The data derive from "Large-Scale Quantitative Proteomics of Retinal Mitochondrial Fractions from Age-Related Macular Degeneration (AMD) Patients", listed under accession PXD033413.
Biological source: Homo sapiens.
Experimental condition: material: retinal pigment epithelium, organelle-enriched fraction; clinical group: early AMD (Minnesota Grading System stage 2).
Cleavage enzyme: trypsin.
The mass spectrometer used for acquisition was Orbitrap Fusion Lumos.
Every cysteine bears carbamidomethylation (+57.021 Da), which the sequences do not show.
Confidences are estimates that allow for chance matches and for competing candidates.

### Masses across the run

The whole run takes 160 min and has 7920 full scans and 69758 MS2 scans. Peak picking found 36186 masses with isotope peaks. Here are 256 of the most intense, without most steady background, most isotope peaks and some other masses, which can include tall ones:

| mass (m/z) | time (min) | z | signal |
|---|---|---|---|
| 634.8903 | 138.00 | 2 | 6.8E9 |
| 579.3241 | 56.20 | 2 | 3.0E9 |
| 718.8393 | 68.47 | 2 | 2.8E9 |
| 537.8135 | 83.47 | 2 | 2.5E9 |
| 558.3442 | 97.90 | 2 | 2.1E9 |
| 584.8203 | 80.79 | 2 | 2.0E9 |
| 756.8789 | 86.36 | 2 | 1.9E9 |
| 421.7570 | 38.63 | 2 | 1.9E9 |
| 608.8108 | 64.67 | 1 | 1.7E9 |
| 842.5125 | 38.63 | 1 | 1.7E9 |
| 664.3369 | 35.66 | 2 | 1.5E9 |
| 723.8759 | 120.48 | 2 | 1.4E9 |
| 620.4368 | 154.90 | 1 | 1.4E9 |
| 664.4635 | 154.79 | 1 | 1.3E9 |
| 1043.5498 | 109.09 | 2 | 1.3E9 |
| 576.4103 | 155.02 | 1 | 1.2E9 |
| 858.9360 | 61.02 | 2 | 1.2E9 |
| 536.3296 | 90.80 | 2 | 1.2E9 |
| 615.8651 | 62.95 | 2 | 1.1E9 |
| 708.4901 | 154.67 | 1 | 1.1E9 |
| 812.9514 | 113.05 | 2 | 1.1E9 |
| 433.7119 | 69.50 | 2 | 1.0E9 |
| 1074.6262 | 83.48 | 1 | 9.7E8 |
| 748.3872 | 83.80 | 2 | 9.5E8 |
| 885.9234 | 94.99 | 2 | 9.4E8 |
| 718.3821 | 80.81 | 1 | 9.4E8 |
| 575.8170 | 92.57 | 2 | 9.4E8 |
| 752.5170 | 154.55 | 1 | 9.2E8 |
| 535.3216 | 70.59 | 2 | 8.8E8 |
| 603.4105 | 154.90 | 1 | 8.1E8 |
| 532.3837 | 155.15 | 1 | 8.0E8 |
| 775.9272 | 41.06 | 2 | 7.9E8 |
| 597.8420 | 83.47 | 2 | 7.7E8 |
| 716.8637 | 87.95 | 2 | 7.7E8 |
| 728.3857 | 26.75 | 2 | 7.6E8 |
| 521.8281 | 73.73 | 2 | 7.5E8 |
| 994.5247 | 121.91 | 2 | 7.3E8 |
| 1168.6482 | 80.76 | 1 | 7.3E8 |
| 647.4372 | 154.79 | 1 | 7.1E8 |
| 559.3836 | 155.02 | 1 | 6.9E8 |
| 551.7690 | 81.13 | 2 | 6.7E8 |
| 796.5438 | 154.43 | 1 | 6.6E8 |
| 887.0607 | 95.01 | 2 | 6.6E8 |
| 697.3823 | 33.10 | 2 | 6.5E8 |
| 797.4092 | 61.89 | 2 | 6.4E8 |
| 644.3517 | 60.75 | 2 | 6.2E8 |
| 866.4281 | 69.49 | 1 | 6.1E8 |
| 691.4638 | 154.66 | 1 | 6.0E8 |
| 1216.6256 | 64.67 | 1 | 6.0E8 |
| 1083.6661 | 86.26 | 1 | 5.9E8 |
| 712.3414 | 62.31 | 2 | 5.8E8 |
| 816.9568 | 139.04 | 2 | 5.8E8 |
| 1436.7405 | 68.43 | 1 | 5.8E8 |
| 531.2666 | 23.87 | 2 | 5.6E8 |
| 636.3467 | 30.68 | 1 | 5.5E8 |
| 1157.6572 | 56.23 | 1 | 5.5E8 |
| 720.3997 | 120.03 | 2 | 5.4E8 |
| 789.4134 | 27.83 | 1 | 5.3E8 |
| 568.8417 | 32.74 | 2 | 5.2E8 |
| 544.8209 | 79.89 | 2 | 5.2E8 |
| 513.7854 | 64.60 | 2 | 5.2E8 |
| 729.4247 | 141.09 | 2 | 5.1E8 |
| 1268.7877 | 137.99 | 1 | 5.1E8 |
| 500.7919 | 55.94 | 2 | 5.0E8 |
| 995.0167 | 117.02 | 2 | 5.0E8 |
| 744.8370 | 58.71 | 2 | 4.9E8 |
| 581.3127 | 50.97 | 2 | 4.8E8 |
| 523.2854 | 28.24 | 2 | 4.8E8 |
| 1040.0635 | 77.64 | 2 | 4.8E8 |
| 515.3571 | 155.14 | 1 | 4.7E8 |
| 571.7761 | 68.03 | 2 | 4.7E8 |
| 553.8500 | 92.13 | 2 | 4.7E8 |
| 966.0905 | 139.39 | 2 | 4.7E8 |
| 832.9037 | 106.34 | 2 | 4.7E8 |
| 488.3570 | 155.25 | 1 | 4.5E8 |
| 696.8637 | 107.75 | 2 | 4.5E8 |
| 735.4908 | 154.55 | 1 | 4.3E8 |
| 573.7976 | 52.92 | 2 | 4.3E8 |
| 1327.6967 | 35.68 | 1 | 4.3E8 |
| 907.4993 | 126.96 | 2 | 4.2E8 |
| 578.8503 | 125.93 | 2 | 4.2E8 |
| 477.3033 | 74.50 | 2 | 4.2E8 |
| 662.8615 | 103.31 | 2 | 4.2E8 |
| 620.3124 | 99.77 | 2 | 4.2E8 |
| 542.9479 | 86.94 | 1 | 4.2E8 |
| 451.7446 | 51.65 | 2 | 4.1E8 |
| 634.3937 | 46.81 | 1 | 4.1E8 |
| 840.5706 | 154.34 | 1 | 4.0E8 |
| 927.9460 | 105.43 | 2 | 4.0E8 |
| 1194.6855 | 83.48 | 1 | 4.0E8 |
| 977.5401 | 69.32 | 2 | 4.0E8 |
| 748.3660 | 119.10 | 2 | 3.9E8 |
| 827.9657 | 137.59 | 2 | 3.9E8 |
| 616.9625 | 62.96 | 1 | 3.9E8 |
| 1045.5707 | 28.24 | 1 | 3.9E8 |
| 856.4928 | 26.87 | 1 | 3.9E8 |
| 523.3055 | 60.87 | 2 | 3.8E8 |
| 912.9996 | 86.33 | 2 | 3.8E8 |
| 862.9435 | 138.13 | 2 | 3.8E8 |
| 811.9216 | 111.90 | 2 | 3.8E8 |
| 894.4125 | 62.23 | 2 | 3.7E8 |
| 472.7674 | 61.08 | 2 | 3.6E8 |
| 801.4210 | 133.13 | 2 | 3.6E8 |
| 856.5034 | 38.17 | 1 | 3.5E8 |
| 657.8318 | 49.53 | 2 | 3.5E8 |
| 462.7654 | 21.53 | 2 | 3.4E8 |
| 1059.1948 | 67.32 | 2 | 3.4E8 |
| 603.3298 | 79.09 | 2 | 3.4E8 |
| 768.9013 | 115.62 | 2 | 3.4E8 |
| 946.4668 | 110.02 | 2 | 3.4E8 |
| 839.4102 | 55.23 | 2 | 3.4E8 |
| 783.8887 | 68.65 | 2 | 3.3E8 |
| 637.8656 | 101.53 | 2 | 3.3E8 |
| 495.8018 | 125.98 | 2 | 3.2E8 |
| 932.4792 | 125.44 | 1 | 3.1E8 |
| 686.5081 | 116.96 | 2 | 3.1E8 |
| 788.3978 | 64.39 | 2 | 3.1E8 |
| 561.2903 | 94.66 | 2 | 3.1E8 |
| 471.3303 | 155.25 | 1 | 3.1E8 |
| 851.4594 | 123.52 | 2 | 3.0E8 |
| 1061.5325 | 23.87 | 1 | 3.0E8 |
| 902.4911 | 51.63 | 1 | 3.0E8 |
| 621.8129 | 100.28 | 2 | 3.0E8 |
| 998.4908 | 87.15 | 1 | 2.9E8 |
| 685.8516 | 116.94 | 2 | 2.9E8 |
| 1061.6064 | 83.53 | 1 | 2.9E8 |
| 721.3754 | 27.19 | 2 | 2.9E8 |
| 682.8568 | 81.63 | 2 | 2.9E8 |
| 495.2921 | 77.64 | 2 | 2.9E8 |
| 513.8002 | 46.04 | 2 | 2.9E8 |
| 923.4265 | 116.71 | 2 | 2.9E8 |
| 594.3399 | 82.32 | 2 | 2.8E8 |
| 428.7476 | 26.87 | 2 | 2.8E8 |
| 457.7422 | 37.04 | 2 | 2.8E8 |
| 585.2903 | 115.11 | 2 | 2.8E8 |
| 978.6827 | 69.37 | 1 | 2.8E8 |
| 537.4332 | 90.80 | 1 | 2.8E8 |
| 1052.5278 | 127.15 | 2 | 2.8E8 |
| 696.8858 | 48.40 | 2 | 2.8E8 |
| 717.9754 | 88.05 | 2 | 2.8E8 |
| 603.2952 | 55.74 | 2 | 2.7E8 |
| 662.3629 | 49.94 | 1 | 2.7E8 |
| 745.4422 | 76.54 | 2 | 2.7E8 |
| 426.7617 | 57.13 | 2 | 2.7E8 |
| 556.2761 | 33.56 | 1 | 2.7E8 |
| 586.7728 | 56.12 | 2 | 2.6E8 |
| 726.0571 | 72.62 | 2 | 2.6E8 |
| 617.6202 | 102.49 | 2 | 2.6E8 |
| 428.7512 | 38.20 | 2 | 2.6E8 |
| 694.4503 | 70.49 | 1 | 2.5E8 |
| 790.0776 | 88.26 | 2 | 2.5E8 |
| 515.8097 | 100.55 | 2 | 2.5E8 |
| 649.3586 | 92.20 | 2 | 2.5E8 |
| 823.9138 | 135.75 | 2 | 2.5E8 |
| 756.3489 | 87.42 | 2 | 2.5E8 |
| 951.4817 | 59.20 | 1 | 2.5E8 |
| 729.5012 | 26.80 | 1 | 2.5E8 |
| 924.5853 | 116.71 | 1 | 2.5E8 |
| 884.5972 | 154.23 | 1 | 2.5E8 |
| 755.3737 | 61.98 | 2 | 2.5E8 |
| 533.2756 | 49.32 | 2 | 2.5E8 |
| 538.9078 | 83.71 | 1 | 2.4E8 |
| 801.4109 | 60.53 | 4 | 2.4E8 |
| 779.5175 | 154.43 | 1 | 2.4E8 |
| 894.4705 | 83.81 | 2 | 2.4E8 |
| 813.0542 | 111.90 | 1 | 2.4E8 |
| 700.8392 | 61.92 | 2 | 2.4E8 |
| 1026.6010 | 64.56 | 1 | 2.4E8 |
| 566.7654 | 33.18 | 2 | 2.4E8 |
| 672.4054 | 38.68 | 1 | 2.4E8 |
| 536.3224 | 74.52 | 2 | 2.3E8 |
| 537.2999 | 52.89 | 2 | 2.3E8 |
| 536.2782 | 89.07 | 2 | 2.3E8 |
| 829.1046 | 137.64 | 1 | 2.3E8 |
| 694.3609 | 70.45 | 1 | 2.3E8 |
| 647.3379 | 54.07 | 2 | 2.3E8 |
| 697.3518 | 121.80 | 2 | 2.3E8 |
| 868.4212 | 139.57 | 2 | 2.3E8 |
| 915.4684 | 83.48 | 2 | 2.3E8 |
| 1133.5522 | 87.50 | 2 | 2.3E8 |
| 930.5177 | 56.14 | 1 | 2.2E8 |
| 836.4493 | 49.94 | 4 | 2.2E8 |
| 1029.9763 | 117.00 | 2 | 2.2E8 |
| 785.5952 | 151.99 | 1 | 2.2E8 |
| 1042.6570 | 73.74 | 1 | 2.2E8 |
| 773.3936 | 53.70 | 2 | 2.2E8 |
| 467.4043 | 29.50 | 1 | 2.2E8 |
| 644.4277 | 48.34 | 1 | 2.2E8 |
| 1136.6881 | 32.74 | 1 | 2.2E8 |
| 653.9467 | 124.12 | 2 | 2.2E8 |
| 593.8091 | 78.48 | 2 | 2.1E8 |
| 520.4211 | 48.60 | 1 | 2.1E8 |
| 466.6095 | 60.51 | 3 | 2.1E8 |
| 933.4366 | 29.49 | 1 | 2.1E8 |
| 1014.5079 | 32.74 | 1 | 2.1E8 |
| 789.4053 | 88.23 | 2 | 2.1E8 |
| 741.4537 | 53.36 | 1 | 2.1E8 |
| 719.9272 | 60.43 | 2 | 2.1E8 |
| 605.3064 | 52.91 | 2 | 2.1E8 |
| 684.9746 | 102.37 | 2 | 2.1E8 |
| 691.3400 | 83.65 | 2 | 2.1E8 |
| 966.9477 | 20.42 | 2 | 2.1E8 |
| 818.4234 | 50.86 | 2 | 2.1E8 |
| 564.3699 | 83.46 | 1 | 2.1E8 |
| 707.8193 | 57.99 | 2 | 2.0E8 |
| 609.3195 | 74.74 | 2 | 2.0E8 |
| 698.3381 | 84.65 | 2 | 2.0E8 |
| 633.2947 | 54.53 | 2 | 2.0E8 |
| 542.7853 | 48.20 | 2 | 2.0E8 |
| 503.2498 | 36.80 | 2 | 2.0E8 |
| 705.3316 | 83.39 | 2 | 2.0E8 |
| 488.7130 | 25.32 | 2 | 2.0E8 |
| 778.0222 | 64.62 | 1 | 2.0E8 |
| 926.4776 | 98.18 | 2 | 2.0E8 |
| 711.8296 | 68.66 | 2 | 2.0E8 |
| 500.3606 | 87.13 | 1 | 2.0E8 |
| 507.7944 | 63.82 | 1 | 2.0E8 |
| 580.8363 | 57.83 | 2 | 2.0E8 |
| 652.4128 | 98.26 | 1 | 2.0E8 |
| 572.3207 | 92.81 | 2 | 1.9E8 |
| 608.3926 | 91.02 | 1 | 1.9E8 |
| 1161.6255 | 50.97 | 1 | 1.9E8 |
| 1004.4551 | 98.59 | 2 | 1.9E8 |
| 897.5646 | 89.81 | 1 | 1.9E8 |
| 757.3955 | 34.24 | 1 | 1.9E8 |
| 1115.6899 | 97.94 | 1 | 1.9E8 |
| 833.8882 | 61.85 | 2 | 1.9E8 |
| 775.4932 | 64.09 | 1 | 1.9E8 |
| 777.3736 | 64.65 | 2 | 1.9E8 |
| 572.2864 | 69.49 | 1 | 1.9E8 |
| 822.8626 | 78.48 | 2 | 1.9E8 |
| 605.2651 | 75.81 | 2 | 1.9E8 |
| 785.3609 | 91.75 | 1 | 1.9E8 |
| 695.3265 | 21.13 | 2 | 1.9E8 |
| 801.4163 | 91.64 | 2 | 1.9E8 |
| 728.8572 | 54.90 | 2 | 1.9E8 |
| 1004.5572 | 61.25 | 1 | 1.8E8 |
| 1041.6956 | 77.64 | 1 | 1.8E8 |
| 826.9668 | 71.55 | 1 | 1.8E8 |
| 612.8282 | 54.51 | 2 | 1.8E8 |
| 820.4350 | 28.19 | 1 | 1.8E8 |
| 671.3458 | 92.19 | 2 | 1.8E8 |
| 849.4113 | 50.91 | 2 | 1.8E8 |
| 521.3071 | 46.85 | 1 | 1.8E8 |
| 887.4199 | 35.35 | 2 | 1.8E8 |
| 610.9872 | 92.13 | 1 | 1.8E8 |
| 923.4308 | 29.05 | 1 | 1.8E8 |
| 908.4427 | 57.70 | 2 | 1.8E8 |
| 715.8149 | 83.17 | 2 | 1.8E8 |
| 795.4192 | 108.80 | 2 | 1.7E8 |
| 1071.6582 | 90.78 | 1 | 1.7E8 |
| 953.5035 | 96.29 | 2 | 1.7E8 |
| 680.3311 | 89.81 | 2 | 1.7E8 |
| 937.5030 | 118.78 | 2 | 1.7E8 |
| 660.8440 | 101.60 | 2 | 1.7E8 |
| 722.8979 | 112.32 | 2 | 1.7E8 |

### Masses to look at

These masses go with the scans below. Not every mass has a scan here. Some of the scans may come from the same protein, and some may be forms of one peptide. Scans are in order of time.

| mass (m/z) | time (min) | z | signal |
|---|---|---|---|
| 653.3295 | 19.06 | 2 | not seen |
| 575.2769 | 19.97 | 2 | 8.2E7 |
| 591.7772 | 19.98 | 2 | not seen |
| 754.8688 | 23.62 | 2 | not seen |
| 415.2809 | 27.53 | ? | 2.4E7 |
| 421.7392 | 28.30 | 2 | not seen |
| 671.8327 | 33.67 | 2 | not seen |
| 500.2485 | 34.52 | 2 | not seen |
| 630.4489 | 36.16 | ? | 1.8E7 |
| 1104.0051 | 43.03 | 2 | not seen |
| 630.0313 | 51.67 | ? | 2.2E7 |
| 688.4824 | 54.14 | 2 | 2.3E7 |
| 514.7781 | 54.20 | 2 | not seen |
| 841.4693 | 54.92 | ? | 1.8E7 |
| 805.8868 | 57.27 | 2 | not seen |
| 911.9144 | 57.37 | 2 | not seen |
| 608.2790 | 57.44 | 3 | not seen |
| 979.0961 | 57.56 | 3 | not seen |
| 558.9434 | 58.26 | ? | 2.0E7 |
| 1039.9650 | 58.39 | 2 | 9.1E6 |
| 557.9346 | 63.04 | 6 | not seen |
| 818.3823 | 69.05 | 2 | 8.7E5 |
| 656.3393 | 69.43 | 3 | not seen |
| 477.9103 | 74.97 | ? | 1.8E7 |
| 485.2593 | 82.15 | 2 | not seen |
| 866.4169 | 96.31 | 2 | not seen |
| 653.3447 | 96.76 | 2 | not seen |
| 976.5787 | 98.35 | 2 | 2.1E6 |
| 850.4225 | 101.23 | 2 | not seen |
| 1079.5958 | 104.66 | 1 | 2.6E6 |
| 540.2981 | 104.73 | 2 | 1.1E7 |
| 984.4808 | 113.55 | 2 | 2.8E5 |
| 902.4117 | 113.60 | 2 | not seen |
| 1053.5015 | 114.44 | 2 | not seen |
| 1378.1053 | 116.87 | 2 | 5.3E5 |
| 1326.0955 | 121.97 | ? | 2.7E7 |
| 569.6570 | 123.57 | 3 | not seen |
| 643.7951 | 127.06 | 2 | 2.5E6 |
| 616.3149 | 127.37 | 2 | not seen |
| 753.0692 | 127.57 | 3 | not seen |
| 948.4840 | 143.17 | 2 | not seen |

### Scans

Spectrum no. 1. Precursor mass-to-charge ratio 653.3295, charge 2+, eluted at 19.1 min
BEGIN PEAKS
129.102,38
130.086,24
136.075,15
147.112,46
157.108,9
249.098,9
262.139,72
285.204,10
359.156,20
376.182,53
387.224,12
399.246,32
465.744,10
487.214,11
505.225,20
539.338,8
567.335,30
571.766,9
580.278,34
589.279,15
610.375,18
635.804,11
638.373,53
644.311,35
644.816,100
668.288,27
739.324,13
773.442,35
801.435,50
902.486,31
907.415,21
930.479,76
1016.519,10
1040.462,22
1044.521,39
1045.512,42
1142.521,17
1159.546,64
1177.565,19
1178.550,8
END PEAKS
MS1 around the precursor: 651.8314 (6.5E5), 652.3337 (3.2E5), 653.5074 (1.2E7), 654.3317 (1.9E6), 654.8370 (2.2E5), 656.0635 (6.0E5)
Proposed peptide: RKNPAAYENDK
ID confidence: very strong, 99%
Fragment ions: y(1)-H2O 129.102, y(1)-NH3 130.086, Y immonium 136.075, y(1) 147.112, y(2) 262.139, b(2) 285.204, y(3)-NH3 359.156, y(3) 376.182, b(3) 399.246, b(8) 2+ 465.744, y(4)-H2O 487.214, y(4) 505.225, a(5) 539.338, b(5) 567.335, b(10)-NH3 2+ 571.766, b(10) 2+ 580.278, a(6) 610.375, b(6) 638.373, prec-NH3 2+ 644.816, y(5) 668.288, y(6) 739.324, a(7) 773.442, b(7) 801.435, a(8) 902.486, y(8) 907.415, b(8) 930.479, b(9) 1044.521, b(10)-NH3 1142.521, b(10) 1159.546

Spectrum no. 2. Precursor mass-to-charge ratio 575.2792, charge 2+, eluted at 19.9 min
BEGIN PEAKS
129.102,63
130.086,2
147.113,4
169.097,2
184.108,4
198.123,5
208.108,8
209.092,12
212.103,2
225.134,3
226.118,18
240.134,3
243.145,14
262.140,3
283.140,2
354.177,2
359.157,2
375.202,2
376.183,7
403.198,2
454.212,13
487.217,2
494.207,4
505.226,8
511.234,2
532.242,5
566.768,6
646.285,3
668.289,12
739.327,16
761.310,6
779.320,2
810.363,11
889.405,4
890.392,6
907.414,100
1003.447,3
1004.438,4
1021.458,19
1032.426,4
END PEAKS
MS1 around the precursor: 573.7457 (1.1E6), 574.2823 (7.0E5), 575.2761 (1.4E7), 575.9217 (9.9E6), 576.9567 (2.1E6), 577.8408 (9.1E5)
Against scan 1, the neutral mass is about 156.10 Da lighter. Recurring here: scan 1's y(1), y(2), y(3), y(4), y(5), y(6) and y(8). Moved by the same mass: scan 1's b(3) to 243.145 (b(2) here), b(10) to 1003.447 (b(9) here).
Proposed peptide: KNPAAYENDK
ID confidence: very strong, 99%
Fragment ions: y(1)-H2O 129.102, y(1)-NH3 130.086, y(1) 147.113, internal PA 169.097, internal NP-CO 184.108, internal NP 212.103, b(2)-H2O 225.134, b(2)-NH3 226.118, internal PAA 240.134, b(2) 243.145, y(2) 262.140, internal NPA 283.140, internal NPAA 354.177, y(3)-NH3 359.157, y(3) 376.183, internal PAAY 403.198, y(8) 2+ 454.212, y(4)-H2O 487.217, y(4) 505.226, y(9) 2+ 511.234, internal PAAYE 532.242, prec-NH3 2+ 566.768, internal PAAYEN 646.285, y(5) 668.289, y(6) 739.327, y(7) 810.363, y(8)-H2O 889.405, y(8)-NH3 890.392, y(8) 907.414, b(9) 1003.447, y(9)-NH3 1004.438, y(9) 1021.458

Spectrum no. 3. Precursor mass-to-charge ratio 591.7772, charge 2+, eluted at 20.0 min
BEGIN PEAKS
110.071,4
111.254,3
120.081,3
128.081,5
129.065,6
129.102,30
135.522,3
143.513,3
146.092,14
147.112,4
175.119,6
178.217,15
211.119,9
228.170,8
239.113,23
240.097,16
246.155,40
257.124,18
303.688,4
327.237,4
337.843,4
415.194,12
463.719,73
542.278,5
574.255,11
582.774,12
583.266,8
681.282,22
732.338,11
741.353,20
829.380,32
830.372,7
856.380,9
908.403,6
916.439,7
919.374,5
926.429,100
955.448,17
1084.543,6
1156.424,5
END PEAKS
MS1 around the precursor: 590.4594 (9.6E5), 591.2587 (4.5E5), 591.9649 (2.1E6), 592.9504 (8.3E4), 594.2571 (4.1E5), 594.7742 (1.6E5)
Proposed peptide: QQPPGNEADAR
ID confidence: very strong, 99%
Fragment ions: y(1) 175.119, b(2)-H2O 239.113, b(2)-NH3 240.097, y(2) 246.155, b(2) 257.124, y(8) 2+ 415.194, y(9) 2+ 463.719, prec-H2O 2+ 582.774, prec-NH3 2+ 583.266, y(8) 829.380, y(9) 926.429

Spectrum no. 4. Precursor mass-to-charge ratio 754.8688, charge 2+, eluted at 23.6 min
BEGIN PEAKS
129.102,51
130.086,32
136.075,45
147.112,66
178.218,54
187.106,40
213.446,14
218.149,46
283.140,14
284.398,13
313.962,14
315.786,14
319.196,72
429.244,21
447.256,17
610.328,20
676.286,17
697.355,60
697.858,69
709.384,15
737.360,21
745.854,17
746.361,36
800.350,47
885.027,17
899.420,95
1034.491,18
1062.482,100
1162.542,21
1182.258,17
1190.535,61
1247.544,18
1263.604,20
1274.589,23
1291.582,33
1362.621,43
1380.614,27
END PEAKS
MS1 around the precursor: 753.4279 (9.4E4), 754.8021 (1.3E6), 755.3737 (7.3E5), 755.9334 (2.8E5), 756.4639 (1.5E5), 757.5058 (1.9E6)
Proposed peptide: DVGNREEVYQTAK
ID confidence: very strong, 99%
Fragment ions: y(1)-H2O 129.102, y(1)-NH3 130.086, Y immonium 136.075, y(1) 147.112, a(2) 187.106, y(2) 218.149, y(3) 319.196, y(4)-H2O 429.244, y(4) 447.256, y(12) 2+ 697.355, y(12) 2+ iso1 697.858, y(6) 709.384, prec-NH3 2+ 746.361, b(7) 800.350, b(8) 899.420, a(9) 1034.491, b(9) 1062.482, a(10) 1162.542, b(10) 1190.535, b(11) 1291.582, b(12) 1362.621

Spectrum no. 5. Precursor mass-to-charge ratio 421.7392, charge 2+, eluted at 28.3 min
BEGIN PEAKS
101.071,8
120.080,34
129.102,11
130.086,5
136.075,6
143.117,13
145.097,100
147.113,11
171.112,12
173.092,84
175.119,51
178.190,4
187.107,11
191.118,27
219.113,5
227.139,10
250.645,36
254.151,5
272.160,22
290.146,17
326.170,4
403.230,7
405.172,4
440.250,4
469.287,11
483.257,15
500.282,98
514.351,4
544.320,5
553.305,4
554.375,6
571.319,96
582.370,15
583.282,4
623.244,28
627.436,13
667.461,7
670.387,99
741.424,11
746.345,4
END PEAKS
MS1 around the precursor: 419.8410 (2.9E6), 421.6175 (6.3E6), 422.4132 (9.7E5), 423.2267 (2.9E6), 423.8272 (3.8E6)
Proposed peptide: TAVAPLDR
ID confidence: very strong, 99%
Fragment ions: internal AV-CO 143.117, a(2) 145.097, internal AV 171.112, b(2) 173.092, y(1) 175.119, y(4) 2+ 250.645, b(3)-H2O 254.151, b(3) 272.160, y(2) 290.146, internal PLD 326.170, y(3) 403.230, b(5) 440.250, y(4)-NH3 483.257, y(4) 500.282, y(5)-H2O 553.305, y(5) 571.319, y(6) 670.387, y(7) 741.424

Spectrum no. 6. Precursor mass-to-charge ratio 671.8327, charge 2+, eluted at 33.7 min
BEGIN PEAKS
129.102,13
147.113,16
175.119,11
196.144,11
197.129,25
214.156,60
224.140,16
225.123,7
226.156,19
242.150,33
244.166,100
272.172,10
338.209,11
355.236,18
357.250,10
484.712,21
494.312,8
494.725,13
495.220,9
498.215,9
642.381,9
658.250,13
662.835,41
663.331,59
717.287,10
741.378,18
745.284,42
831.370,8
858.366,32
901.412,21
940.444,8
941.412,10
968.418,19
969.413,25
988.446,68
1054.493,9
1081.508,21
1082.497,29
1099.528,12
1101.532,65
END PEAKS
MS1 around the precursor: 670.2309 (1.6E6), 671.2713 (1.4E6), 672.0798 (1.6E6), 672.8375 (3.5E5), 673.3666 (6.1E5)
Proposed peptide: QLLSCSCHLPK
ID confidence: very strong, 99%
Fragment ions: y(1)-H2O 129.102, y(1) 147.113, a(2) 214.156, b(2)-H2O 224.140, b(2)-NH3 225.123, y(2)-H2O 226.156, b(2) 242.150, y(2) 244.166, b(3)-NH3 338.209, b(3) 355.236, y(3) 357.250, b(8)-H2O 2+ 484.712, y(4) 494.312, y(8) 2+ 494.725, internal SCHL 498.215, prec-H2O 2+ 662.835, prec-NH3 2+ 663.331, y(6) 741.378, b(7)-H2O 831.370, y(7) 901.412, b(8)-H2O 968.418, b(8)-NH3 969.413, y(8) 988.446, b(9)-H2O 1081.508, b(9)-NH3 1082.497, b(9) 1099.528, y(9) 1101.532

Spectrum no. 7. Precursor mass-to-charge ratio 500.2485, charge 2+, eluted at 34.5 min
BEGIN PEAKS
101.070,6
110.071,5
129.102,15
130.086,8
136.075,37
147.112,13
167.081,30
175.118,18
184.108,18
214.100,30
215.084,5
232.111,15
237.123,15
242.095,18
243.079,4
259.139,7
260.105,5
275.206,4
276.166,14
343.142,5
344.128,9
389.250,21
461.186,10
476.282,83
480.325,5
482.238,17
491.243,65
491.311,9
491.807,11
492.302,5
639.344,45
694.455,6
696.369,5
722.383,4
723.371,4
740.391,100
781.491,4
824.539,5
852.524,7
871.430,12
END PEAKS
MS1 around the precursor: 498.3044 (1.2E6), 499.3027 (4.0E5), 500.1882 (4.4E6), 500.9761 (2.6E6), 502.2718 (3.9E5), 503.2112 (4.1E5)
Proposed peptide: QMTYSLTR
ID confidence: very strong, 99%
Fragment ions: a(1) 101.070, Y immonium 136.075, y(1) 175.118, a(2) 232.111, b(2)-H2O 242.095, b(2)-NH3 243.079, y(2)-NH3 259.139, b(2) 260.105, y(2) 276.166, b(3)-H2O 343.142, b(3)-NH3 344.128, y(3) 389.250, y(4) 476.282, prec-H2O 2+ 491.243, y(5) 639.344, y(6)-H2O 722.383, y(6)-NH3 723.371, y(6) 740.391, y(7) 871.430
Looks chimeric with: RIPIITSAK, 2+, precursor 499.82. Ions: y(1) 147.112, b(4) 480.325, b(6) 694.455, b(7) 781.491, b(8) 852.524

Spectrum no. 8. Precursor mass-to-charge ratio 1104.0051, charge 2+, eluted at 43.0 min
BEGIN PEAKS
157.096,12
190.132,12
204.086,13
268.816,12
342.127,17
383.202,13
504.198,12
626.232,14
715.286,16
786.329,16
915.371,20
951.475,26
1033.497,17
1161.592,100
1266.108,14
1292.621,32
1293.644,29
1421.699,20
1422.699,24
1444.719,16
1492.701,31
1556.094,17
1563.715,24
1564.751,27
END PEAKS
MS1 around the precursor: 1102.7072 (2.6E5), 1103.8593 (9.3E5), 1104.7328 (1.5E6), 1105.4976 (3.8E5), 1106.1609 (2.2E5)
Proposed peptide: SPEDSQAAEMPIGSMTASNRK
ID confidence: strong, 90%
Fragment ions: a(2) 157.096, internal PED 342.127, b(6)-H2O 626.232, b(7) 715.286, b(8) 786.329, b(9) 915.371, y(9) 951.475, y(11) 1161.592, y(12) 1292.621, y(13) 1421.699, y(13) iso1 1422.699, y(14) 1492.701

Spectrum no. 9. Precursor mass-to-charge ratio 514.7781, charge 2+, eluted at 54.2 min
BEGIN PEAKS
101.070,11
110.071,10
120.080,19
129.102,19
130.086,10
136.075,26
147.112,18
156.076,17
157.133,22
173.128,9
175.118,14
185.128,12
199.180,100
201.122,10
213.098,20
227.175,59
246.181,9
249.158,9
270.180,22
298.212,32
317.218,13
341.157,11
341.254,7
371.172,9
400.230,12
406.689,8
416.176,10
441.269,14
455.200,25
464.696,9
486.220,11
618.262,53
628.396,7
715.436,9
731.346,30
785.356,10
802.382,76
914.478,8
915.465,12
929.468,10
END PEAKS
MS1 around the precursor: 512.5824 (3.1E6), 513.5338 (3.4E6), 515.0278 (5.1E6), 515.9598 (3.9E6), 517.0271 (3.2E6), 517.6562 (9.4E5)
Proposed peptide: LLALYNQGH
ID confidence: very strong, 99%
Fragment ions: Q immonium 101.070, H immonium 110.071, Y immonium 136.075, y(1) 156.076, internal LA-CO 157.133, internal LA 185.128, a(2) 199.180, y(2) 213.098, b(2) 227.175, b(3) 298.212, y(3) 341.157, y(4) 455.200, y(5) 618.262, y(6) 731.346, y(7)-NH3 785.356, y(7) 802.382, y(8) 915.465

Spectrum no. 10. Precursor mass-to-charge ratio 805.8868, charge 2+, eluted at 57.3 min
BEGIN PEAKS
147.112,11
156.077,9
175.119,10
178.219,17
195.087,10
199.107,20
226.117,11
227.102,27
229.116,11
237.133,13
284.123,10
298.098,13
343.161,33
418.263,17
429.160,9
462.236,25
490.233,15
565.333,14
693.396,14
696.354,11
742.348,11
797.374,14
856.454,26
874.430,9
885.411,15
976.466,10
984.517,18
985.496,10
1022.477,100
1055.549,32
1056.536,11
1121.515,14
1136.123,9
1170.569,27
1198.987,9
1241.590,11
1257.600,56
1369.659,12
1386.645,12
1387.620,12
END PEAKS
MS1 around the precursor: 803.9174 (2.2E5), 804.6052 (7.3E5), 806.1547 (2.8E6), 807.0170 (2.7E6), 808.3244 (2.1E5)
Proposed peptide: LDNFVPNDRPTWH
ID confidence: very strong, 99%
Fragment ions: y(1) 156.077, b(2) 229.116, b(3) 343.161, a(4) 462.236, b(4) 490.233, y(5) 696.354, prec-NH3 2+ 797.374, y(8) 1022.477

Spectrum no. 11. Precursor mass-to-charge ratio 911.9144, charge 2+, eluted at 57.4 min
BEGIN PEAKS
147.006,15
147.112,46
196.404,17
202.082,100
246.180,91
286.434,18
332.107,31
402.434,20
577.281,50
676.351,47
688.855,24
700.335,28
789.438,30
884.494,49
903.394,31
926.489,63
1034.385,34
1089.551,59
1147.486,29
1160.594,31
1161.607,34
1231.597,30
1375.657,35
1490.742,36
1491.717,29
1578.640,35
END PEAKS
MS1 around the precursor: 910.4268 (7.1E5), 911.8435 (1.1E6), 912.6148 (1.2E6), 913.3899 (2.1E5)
Proposed peptide: SNMDGSAAYHLVSEDVK
ID confidence: very strong, 99%
Fragment ions: y(1) 147.112, b(2) 202.082, y(2) 246.180, internal SED 332.107, y(5) 577.281, y(6) 676.351, y(7) 789.438, prec-NH3 2+ 903.394, y(8) 926.489, b(10) 1034.385, y(9) 1089.551, b(11) 1147.486, y(10) 1160.594, y(10) iso1 1161.607

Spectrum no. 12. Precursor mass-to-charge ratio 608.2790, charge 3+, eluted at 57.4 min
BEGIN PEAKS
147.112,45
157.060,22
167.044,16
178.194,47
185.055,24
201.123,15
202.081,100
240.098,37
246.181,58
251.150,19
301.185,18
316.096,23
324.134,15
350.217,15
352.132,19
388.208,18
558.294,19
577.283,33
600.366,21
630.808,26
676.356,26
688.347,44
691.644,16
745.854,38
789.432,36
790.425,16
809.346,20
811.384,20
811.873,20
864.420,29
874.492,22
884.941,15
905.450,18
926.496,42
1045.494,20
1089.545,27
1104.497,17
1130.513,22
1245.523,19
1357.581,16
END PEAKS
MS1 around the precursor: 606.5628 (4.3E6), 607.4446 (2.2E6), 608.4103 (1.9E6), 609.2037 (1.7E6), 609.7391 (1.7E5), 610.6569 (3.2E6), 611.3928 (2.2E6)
Same neutral mass as scan 11, in a different charge state and at about the same time. Shared peaks include that scan's b(2), y(1), y(2), y(5), y(6), y(7), y(8) and y(9).
Proposed peptide: SNMDGSAAYHLVSEDVK
ID confidence: very strong, 99%
Fragment ions: y(1) 147.112, b(2)-NH3 185.055, b(2) 202.081, y(2) 246.181, internal HL 251.150, b(3)-NH3 316.096, internal HLV 350.217, y(5) 577.283, y(6) 676.356, y(13) 2+ 688.347, y(14) 2+ 745.854, y(7) 789.432, y(15) 2+ 811.384, y(8) 926.496, y(9) 1089.545

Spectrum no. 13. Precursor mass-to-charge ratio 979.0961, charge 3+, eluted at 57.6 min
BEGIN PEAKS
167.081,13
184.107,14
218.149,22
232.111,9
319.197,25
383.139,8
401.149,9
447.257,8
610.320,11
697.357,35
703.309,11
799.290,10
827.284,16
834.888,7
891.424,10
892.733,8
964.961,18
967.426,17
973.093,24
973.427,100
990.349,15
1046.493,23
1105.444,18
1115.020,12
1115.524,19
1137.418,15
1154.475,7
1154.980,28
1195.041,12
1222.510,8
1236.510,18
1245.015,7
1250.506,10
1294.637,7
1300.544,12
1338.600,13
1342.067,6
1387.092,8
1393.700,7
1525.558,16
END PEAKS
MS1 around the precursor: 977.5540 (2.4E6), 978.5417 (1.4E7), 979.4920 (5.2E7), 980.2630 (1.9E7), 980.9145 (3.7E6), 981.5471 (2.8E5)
Against scan 4, the neutral mass is about 1426.54 Da heavier. The peaks in common include that scan's y(2), y(3), y(4) and y(12) 2+.
Proposed peptide: QMGTECHYFICDVGNREEVYQTAK
ID confidence: very strong, 99%
Fragment ions: y(2) 218.149, a(2) 232.111, y(3) 319.197, b(4)-NH3 401.149, y(4) 447.257, y(5) 610.320, y(12) 2+ 697.357, b(7)-NH3 827.284, y(14) 2+ 834.888, y(15) 2+ 891.424, y(22) 3+ 892.733, y(16) 2+ 964.961, prec-H2O 3+ 973.093, prec-NH3 3+ 973.427, b(8)-NH3 990.349, y(17) 2+ 1046.493, b(18)-NH3 2+ 1105.444, y(18) 2+ 1115.020, y(18) 2+ iso1 1115.524, b(9)-NH3 1137.418, b(19)-H2O 2+ 1154.475, b(19)-NH3 2+ 1154.980, y(19) 2+ 1195.041, b(20)-NH3 2+ 1236.510, b(20) 2+ 1245.015, b(10)-NH3 1250.506, y(11) 1294.637, b(21)-NH3 2+ 1300.544, y(22) 2+ 1338.600, y(12) 1393.700, b(12)-NH3 1525.558

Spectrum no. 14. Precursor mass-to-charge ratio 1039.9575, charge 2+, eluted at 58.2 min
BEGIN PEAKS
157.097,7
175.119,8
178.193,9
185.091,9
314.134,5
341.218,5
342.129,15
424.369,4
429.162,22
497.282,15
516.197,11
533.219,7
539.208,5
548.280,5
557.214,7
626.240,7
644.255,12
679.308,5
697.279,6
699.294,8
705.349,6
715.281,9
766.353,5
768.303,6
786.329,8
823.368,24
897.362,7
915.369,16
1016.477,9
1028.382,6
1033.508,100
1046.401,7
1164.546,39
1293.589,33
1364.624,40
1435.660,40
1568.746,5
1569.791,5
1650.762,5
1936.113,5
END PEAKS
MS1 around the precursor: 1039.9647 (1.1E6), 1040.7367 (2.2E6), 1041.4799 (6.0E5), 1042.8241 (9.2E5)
Relative to scan 8, the neutral mass is about 128.10 Da lighter. The peaks in common include scan 8's b(7), b(8) and b(9). Moved by the same mass: scan 8's y(9) to 823.368 (y(8) here), y(11) to 1033.508 (y(10) here), y(12) to 1164.546 (y(11) here), y(13) to 1293.589 (y(12) here), y(14) to 1364.624 (y(13) here).
Proposed peptide: SPEDSQAAEMPIGSMTASNR
ID confidence: very strong, 99%
Fragment ions: a(2) 157.097, y(1) 175.119, b(2) 185.091, b(3) 314.134, internal PED 342.129, b(4) 429.162, b(5) 516.197, y(5) 548.280, b(6)-H2O 626.240, b(6) 644.255, y(6) 679.308, b(7)-H2O 697.279, b(7) 715.281, y(7) 766.353, b(8)-H2O 768.303, b(8) 786.329, y(8) 823.368, b(9)-H2O 897.362, b(9) 915.369, y(10)-NH3 1016.477, b(10)-H2O 1028.382, y(10) 1033.508, b(10) 1046.401, y(11) 1164.546, y(12) 1293.589, y(13) 1364.624, y(14) 1435.660, y(16) 1650.762

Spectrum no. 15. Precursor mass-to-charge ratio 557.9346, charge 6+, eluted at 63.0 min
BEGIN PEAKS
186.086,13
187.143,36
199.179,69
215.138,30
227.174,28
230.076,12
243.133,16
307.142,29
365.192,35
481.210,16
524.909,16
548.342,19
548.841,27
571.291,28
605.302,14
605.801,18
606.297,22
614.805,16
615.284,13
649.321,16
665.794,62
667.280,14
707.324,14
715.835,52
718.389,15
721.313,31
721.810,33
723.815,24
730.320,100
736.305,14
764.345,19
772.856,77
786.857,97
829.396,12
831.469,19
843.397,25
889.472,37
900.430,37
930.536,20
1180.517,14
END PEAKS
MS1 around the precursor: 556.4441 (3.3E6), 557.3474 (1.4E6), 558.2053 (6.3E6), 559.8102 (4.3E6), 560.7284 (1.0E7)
Proposed peptide: LNHPVTHVDQSSDNIIIETLNHEHYECK
ID confidence: strong, 90%
Fragment ions: internal TL-CO 187.143, internal II-CO 199.179, internal TL 215.138, internal II 227.174, internal DN 230.076, internal IE 243.133, y(2) 307.142, b(3) 365.192, y(12) 3+ 524.909, b(10) 2+ 571.291, b(11)-H2O 2+ 605.801, b(11)-NH3 2+ 606.297, b(11) 2+ 614.805, b(12)-H2O 2+ 649.321, y(10) 2+ 665.794, b(13)-NH3 2+ 707.324, b(13) 2+ 715.835, y(11)-H2O 2+ 721.313, y(11)-H2O 2+ iso1 721.810, y(11) 2+ 730.320, y(5) 736.305, b(14)-NH3 2+ 764.345, b(14) 2+ 772.856, y(12) 2+ 786.857, b(15) 2+ 829.396, y(13) 2+ 843.397

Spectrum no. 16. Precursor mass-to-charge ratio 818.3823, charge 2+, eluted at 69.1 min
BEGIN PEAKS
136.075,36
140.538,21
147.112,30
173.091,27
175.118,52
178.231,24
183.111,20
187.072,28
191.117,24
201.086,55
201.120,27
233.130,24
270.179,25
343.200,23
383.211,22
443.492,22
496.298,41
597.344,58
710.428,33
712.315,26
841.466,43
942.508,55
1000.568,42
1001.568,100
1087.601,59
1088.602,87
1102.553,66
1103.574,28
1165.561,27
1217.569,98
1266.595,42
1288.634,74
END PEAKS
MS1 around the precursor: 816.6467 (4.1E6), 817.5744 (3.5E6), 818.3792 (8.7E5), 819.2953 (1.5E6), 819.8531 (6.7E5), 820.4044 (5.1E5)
Proposed peptide: EAFADCTMLTIAHR
ID confidence: very strong, 99%
Fragment ions: a(2) 173.091, y(1) 175.118, internal AD 187.072, b(2) 201.086, y(3) 383.211, y(4) 496.298, y(5) 597.344, y(6) 710.428, y(7) 841.466, y(8) 942.508, y(9) 1102.553, y(10) 1217.569

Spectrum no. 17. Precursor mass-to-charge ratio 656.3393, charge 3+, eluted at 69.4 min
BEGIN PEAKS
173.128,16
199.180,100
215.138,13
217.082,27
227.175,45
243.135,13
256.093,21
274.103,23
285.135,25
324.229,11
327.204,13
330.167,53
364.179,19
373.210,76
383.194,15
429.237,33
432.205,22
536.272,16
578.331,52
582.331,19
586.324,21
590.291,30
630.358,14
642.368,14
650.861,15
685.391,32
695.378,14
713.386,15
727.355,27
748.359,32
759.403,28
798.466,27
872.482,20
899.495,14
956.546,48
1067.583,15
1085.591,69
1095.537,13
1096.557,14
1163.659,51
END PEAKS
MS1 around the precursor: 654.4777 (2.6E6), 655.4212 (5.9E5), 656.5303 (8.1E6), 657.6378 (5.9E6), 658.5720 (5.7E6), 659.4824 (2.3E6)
Proposed peptide: GDTVFFHPLLIHGSGQNK
ID confidence: strong, 90%
Fragment ions: b(3)-H2O 256.093, b(3) 274.103, y(7) 2+ 364.179, y(11) 2+ 582.331, y(6) 590.291, y(12) 2+ 650.861, y(7) 727.355, y(11) 1163.659
Looks chimeric with: LLEGTIVNVPEK, 2+, precursor 656.38. Ions: b(2) 227.175, y(3) 373.210, y(5) 586.324, y(6) 685.391, y(9) 956.546, y(10) 1085.591

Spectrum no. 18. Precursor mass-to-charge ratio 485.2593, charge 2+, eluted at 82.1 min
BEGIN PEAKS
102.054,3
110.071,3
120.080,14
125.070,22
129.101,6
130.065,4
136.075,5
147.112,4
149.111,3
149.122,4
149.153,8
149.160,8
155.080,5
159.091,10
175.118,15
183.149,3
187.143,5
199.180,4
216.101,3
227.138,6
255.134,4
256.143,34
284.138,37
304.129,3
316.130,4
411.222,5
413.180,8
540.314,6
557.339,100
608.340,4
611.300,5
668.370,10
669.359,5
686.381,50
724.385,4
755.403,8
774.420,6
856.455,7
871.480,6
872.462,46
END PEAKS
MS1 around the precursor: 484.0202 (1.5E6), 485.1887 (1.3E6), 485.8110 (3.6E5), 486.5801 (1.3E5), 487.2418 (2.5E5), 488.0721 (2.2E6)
Proposed peptide: PWEPATLR
ID confidence: very strong, 98%
Fragment ions: E immonium 102.054, W immonium 159.091, y(1) 175.118, a(2) 256.143, b(2) 284.138, internal WE 316.130, b(3) 413.180, y(5)-NH3 540.314, y(5) 557.339, y(6)-H2O 668.370, y(6)-NH3 669.359, y(6) 686.381, y(7) 872.462

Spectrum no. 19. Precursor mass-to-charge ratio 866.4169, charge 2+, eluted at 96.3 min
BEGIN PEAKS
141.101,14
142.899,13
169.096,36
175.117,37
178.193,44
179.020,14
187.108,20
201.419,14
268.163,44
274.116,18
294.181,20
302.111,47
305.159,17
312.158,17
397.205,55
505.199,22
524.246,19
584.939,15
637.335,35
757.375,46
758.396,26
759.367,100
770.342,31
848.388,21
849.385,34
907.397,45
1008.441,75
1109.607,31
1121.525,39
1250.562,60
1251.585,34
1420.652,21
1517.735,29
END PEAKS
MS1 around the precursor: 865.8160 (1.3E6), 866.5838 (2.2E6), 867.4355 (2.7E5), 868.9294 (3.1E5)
Proposed peptide: DVPAVEITHTFW[Dioxidation]ER
ID confidence: strong, 85%
Fragment ions: internal PA-CO 141.101, internal PA 169.096, y(1) 175.117, a(2) 187.108, internal VPA 268.163, b(3) 312.158, internal PAVE 397.205, y(3)-NH3 505.199, y(12) 2+ 759.367, y(5) 770.342, y(6) 907.397, y(7) 1008.441, y(8) 1121.525, y(9) 1250.562, y(11) 1420.652, y(12) 1517.735

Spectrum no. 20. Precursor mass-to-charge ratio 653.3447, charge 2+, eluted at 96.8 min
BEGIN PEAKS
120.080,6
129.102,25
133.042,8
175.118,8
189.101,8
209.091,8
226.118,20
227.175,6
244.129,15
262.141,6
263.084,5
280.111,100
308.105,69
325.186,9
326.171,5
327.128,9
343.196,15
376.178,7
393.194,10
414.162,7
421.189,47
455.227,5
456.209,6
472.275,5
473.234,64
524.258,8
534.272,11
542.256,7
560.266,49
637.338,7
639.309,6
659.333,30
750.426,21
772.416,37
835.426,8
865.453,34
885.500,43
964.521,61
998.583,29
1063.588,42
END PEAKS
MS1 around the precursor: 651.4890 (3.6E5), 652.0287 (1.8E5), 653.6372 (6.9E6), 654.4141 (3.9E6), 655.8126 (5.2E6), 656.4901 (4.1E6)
Proposed peptide: CFILLVSPNDK
ID confidence: very strong, 99%
Fragment ions: F immonium 120.080, y(1)-H2O 129.102, a(1) 133.042, internal IL 227.175, y(2)-H2O 244.129, y(2) 262.141, a(2) 280.111, b(2) 308.105, internal PND 327.128, y(3) 376.178, a(3) 393.194, internal SPND 414.162, b(3) 421.189, y(4)-H2O 455.227, y(4)-NH3 456.209, y(4) 473.234, b(4) 534.272, y(5)-H2O 542.256, y(5) 560.266, y(6) 659.333, y(7) 772.416, y(8) 885.500, y(9) 998.583
Looks chimeric with: DKVVDLLYWR, 2+, precursor 653.86. Ions: y(1) 175.118, b(3) 343.196, y(3) 524.258, y(5) 750.426, y(6) 865.453, y(7) 964.521, y(8) 1063.588

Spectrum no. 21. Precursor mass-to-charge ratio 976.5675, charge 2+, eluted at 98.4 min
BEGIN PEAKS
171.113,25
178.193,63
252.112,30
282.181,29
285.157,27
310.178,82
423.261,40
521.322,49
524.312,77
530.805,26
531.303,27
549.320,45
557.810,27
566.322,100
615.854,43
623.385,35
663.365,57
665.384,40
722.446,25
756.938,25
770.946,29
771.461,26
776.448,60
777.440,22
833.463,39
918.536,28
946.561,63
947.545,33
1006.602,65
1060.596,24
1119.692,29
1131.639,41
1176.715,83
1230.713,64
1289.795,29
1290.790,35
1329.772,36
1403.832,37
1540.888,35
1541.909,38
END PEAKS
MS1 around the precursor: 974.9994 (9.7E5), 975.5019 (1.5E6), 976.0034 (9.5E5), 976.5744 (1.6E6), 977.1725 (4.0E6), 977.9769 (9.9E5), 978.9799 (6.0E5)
Proposed peptide: VALQHNLGIGGAVVVTLYK
ID confidence: very strong, 99%
Fragment ions: b(2) 171.113, internal HN 252.112, internal NLG 285.157, y(2) 310.178, y(3) 423.261, a(5) 521.322, y(4) 524.312, b(11) 2+ 530.805, b(5)-H2O 531.303, b(5) 549.320, b(12)-NH3 2+ 557.810, b(12) 2+ 566.322, b(13) 2+ 615.854, y(5) 623.385, b(6) 663.365, b(14) 2+ 665.384, y(6) 722.446, b(16)-NH3 2+ 756.938, y(15) 2+ 770.946, b(7) 776.448, b(8) 833.463, y(18)-NH3 2+ 918.536, b(9) 946.561, y(10) 1006.602, b(11) 1060.596, y(11) 1119.692, b(12) 1131.639, y(12) 1176.715, b(13) 1230.713, y(13) 1289.795, y(13) iso1 1290.790, b(14) 1329.772, y(14) 1403.832, y(15) 1540.888

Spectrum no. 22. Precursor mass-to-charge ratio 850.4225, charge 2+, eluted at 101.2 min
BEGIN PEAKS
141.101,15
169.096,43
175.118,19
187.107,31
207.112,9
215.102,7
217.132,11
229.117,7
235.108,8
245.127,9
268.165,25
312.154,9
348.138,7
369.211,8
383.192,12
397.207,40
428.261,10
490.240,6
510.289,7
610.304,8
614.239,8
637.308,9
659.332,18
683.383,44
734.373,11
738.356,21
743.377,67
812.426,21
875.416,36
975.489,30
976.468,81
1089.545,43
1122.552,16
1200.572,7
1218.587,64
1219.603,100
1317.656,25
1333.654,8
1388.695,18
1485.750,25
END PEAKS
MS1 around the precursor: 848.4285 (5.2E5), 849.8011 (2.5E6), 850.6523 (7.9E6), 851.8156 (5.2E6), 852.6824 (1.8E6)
Relative to scan 19, the neutral mass is about 31.99 Da lighter. Recurring here: that scan's b(3) and y(1). Shifted by that mass: that scan's y(5) to 738.356, y(6) to 875.416, y(7) to 976.468, y(8) to 1089.545, y(9) to 1218.587.
Proposed peptide: DVPAVEITHTFWER
ID confidence: very strong, 99%
Fragment ions: internal PA-CO 141.101, internal PA 169.096, y(1) 175.118, a(2) 187.107, b(2) 215.102, internal VE 229.117, internal VPA 268.165, b(3) 312.154, b(4) 383.192, internal PAVE 397.207, y(3) 490.240, internal PAVEI 510.289, y(4) 637.308, y(10) 2+ 659.332, y(12)-H2O 2+ 734.373, y(5) 738.356, y(12) 2+ 743.377, y(6) 875.416, y(7) 976.468, y(8) 1089.545, y(9)-H2O 1200.572, y(9) 1218.587, y(10) 1317.656, y(11) 1388.695, y(12) 1485.750

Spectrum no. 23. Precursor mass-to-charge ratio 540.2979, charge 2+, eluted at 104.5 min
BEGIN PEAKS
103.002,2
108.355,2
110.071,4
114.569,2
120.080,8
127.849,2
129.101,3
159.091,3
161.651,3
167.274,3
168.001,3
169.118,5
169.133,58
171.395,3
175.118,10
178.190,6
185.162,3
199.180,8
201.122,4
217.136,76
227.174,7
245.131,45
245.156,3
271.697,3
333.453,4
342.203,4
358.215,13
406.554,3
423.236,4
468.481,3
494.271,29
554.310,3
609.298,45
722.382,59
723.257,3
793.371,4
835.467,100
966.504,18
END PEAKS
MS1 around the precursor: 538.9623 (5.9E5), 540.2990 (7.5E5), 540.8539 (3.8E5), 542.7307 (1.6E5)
Proposed peptide: LMLLDATFR
ID confidence: very strong, 99%
Fragment ions: F immonium 120.080, y(1) 175.118, internal LL-CO 199.180, a(2) 217.136, internal LL 227.174, b(2) 245.131, internal LLD 342.203, b(3) 358.215, y(3) 423.236, y(4) 494.271, y(5) 609.298, y(6) 722.382, y(7) 835.467, y(8) 966.504

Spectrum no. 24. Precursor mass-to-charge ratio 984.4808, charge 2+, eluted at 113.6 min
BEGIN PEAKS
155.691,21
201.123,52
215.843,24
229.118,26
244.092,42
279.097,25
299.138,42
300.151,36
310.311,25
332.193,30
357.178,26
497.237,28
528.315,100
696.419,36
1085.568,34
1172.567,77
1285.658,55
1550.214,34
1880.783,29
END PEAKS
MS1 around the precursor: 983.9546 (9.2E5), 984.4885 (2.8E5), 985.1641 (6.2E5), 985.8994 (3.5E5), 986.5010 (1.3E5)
Proposed peptide: YYDQIISALEEDPVGQK
ID confidence: strong, 90%
Fragment ions: internal IS 201.123, internal DQ 244.092, internal YD 279.097, a(2) 299.138, y(3) 332.193, internal DQI 357.178, y(5) 528.315, y(10) 1085.568, y(11) 1172.567, y(12) 1285.658

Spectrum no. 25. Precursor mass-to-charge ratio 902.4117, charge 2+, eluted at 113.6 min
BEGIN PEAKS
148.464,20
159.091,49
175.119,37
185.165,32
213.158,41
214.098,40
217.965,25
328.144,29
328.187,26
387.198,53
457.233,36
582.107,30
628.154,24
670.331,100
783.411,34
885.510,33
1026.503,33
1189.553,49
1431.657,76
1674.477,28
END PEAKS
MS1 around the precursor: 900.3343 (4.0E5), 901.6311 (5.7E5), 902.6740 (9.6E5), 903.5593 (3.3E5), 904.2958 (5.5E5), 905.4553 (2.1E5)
Proposed peptide: WWNQYENLPWPDR
ID confidence: very strong, 99%
Fragment ions: W immonium 159.091, y(1) 175.119, y(3) 387.198, y(5) 670.331, y(6) 783.411, y(8) 1026.503, y(9) 1189.553, y(11) 1431.657

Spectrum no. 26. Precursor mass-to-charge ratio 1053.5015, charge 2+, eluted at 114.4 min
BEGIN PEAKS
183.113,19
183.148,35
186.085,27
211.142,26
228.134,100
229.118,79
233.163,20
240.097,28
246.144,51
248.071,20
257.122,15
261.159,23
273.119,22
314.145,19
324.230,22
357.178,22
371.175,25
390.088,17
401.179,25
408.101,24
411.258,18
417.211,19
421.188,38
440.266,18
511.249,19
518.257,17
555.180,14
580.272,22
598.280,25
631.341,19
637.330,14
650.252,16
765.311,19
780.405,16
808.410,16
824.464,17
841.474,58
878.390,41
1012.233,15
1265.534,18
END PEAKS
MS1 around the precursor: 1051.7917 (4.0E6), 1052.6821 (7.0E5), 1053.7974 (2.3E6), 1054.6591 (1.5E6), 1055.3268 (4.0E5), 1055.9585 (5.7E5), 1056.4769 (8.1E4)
Proposed peptide: IFCSCPIGENSPLLSGQQV
ID confidence: strong, 90%
Fragment ions: internal PI-CO 183.148, internal GQ 186.085, internal PI 211.142, y(2)-H2O 228.134, y(2)-NH3 229.118, a(2) 233.163, y(2) 246.144, internal CS 248.071, internal QQ 257.122, b(2) 261.159, internal SGQ 273.119, internal GQQ 314.145, internal PLL 324.230, y(3)-NH3 357.178, internal CPI 371.175, internal CSC-H2O 390.088, internal SGQQ 401.179, internal CSC 408.101, internal SPLL 411.258, b(3) 421.188, internal PIGEN 511.249, y(5) 518.257, internal PIGENS 598.280, y(6) 631.341, b(5)-H2O 650.252, b(6) 765.311, y(8)-NH3 824.464, y(8) 841.474, b(7) 878.390, b(11) 1265.534

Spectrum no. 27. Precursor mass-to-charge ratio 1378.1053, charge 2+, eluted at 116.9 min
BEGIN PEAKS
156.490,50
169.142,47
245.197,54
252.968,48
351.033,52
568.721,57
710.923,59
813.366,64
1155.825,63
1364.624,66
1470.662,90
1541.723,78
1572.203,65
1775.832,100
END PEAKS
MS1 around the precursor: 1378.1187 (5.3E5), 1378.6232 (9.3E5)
Proposed peptide: MVEYEEAQAYADDNSLLFMETSAK
ID confidence: weak, 60%
Fragment ions: y(7) 813.366, y(13) 1470.662, y(14) 1541.723, y(16) 1775.832

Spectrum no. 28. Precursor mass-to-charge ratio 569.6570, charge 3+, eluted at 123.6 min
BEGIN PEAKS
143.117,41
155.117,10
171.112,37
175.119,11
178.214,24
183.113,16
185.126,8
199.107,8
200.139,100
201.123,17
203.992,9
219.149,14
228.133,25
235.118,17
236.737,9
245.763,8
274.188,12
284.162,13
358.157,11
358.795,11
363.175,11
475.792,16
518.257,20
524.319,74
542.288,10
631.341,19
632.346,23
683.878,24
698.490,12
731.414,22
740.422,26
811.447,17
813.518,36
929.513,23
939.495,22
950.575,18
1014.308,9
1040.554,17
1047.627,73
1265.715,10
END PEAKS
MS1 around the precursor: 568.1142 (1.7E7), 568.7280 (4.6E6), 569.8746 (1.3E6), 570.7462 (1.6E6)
Proposed peptide: NLLTSMPHDAIILLR
ID confidence: very strong, 99%
Fragment ions: y(1) 175.119, internal AI 185.126, a(2) 200.139, b(2) 228.133, internal PH 235.118, y(8) 2+ 475.792, y(9) 2+ 524.319, y(12) 2+ 683.878, y(6) 698.490, y(13)-H2O 2+ 731.414, y(13) 2+ 740.422, y(7) 813.518, y(8) 950.575, y(9) 1047.627

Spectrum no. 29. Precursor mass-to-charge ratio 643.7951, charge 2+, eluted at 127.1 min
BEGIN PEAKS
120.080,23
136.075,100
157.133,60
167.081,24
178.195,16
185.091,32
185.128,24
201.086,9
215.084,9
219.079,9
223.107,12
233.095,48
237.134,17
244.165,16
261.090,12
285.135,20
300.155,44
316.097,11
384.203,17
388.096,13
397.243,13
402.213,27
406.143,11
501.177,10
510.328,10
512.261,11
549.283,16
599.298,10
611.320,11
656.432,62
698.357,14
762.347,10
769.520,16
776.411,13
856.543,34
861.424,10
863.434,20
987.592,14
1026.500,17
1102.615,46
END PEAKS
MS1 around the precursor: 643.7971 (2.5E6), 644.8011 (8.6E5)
Proposed peptide: EMYSNIFHVF
ID confidence: very strong, 99%
Fragment ions: F immonium 120.080, Y immonium 136.075, a(2) 233.095, b(2) 261.090, y(3)-H2O 384.203, y(3) 402.213, b(3)-H2O 406.143, internal NIFH 512.261, y(4) 549.283, y(6) 776.411, y(7) 863.434, y(8) 1026.500

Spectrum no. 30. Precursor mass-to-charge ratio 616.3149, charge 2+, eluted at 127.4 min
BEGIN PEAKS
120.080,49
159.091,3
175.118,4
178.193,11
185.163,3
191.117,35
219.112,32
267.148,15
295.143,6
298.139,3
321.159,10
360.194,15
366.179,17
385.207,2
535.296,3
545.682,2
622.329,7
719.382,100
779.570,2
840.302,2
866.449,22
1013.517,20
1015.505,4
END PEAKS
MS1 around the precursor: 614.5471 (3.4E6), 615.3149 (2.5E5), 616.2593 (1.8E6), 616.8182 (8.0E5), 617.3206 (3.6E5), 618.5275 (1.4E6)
Proposed peptide: AFFFPSFNVR
ID confidence: very strong, 99%
Fragment ions: F immonium 120.080, y(1) 175.118, a(2) 191.117, b(2) 219.112, internal FF-CO 267.148, internal FF 295.143, y(6) 2+ 360.194, b(3) 366.179, y(4) 535.296, y(5) 622.329, y(6) 719.382, y(7) 866.449, y(8) 1013.517

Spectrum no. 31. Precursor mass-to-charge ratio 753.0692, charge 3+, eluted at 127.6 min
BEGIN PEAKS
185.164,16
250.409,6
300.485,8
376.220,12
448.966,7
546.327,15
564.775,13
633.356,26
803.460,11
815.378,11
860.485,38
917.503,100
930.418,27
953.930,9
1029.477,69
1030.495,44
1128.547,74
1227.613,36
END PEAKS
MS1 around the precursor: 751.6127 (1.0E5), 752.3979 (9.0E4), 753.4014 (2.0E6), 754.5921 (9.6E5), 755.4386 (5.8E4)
Proposed peptide: ASIAGHMFDVVVIGGGISGLSAAK
ID confidence: strong, 90%
Fragment ions: y(4) 376.220, y(6) 546.327, b(11) 2+ 564.775, y(7) 633.356, y(9) 803.460, b(8) 815.378, y(10) 860.485, y(11) 917.503, b(9) 930.418, b(10) 1029.477, b(11) 1128.547, b(12) 1227.613

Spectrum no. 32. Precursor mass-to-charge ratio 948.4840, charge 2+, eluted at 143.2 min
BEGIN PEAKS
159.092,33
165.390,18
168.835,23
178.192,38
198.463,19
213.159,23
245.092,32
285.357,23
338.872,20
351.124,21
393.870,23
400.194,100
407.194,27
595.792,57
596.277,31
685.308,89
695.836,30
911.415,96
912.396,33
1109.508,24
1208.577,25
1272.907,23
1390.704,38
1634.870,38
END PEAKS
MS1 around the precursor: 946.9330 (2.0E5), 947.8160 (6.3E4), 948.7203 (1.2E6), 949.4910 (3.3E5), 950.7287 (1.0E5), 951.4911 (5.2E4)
Proposed peptide: RGADPGMPEPTVLSLLWG
ID confidence: strong, 90%
Fragment ions: W immonium 159.092, internal VL 213.159, b(4) 400.194, b(12)-H2O 2+ 595.792, b(12)-NH3 2+ 596.277, b(7) 685.308, b(14)-H2O 2+ 695.836, b(9) 911.415, b(11) 1109.508, b(12) 1208.577, b(14)-H2O 1390.704, b(16) 1634.870

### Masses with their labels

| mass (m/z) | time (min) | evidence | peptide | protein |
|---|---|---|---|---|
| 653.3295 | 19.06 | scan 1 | RKNPAAYENDK | UQCRQ |
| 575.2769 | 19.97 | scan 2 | KNPAAYENDK | UQCRQ |
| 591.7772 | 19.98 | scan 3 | QQPPGNEADAR | PIGO |
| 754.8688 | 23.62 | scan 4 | DVGNREEVYQTAK | DHRS3 |
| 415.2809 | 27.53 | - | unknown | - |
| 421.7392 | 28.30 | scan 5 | TAVAPLDR | SLC25A42 |
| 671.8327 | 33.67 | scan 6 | QLLSCSCHLPK | SLC39A12 |
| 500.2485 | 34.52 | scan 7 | QMTYSLTR | SLC25A10 |
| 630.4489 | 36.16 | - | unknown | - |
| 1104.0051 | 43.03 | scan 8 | SPEDSQAAEMPIGSMTASNRK | SLC39A12 |
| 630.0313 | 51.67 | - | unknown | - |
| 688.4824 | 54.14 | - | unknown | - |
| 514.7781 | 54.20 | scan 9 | LLALYNQGH | VAT1 |
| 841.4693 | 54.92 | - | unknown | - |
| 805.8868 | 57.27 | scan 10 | LDNFVPNDRPTWH | EBP |
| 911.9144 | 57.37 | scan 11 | SNMDGSAAYHLVSEDVK | SORL1 |
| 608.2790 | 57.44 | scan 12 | SNMDGSAAYHLVSEDVK | SORL1 |
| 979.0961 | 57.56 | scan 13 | QMGTECHYFICDVGNREEVYQTAK | DHRS3 |
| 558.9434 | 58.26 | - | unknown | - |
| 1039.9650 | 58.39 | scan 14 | SPEDSQAAEMPIGSMTASNR | SLC39A12 |
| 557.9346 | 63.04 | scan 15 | LNHPVTHVDQSSDNIIIETLNHEHYECK | MAOA |
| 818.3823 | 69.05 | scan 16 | EAFADCTMLTIAHR | ABCC5 |
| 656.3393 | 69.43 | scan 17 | GDTVFFHPLLIHGSGQNK | PHYH |
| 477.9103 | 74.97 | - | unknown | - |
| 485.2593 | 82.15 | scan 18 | PWEPATLR | SCP2 |
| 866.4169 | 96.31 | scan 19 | DVPAVEITHTFW[Dioxidation]ER | MAOA |
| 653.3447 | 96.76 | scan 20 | CFILLVSPNDK | SLC39A12 |
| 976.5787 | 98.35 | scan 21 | VALQHNLGIGGAVVVTLYK | SCP2 |
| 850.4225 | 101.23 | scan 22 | DVPAVEITHTFWER | MAOA |
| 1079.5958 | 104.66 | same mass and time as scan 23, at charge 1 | LMLLDATFR | NCEH1 |
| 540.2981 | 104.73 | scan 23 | LMLLDATFR | NCEH1 |
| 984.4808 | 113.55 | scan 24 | YYDQIISALEEDPVGQK | PLXNB3 |
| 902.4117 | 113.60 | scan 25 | WWNQYENLPWPDR | BEST1 |
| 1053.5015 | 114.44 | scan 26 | IFCSCPIGENSPLLSGQQV | PMEL |
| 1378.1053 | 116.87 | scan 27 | MVEYEEAQAYADDNSLLFMETSAK (uncertain) | RAB5B, if the peptide is right |
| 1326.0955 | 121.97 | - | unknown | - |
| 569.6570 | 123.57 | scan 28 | NLLTSMPHDAIILLR | TMEM260 |
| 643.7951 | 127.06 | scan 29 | EMYSNIFHVF | SLC25A42 |
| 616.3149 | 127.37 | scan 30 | AFFFPSFNVR | PIGO |
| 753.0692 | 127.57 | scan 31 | ASIAGHMFDVVVIGGGISGLSAAK | MAOA |
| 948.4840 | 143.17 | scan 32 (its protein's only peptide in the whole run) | RGADPGMPEPTVLSLLWG | TOMM7 (rests on one peptide) |

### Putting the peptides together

- Scans 1 and 2: 2 peptides of Cytochrome b-c1 complex subunit 8 (UQCRQ, O14949). These scans cover residues 72-82 of its 82 residues.
- Scans 3 and 30: 2 peptides of GPI ethanolamine phosphate transferase 3, catalytic subunit (PIGO, Q8TEQ8). These scans cover residues 193-202 and 973-983 of its 1089 residues.
- Scans 4 and 13: 2 peptides of Short-chain dehydrogenase/reductase 3 (DHRS3, O75911). These scans cover residues 85-108 of its 302 residues.
- Scans 5 and 29: 2 peptides of Mitochondrial coenzyme A transporter SLC25A42 (SLC25A42, Q86VD7). These scans cover residues 49-56 and 165-174 of its 318 residues.
- Scans 6, 8, 14 and 20: 4 peptides of Zinc transporter ZIP12 (SLC39A12, Q504Y0). These scans cover residues 343-353, 464-474 and 513-533 of its 691 residues.
- Scans 15, 19, 22 and 31: 3 peptides of Amine oxidase [flavin-containing] A (MAOA, P21397). These scans cover residues 7-30, 240-267 and 480-493 of its 527 residues.
- Scans 18 and 21: 2 peptides of Sterol carrier protein 2 (SCP2, P22307). These scans cover residues 5-12 and 386-404 of its 547 residues.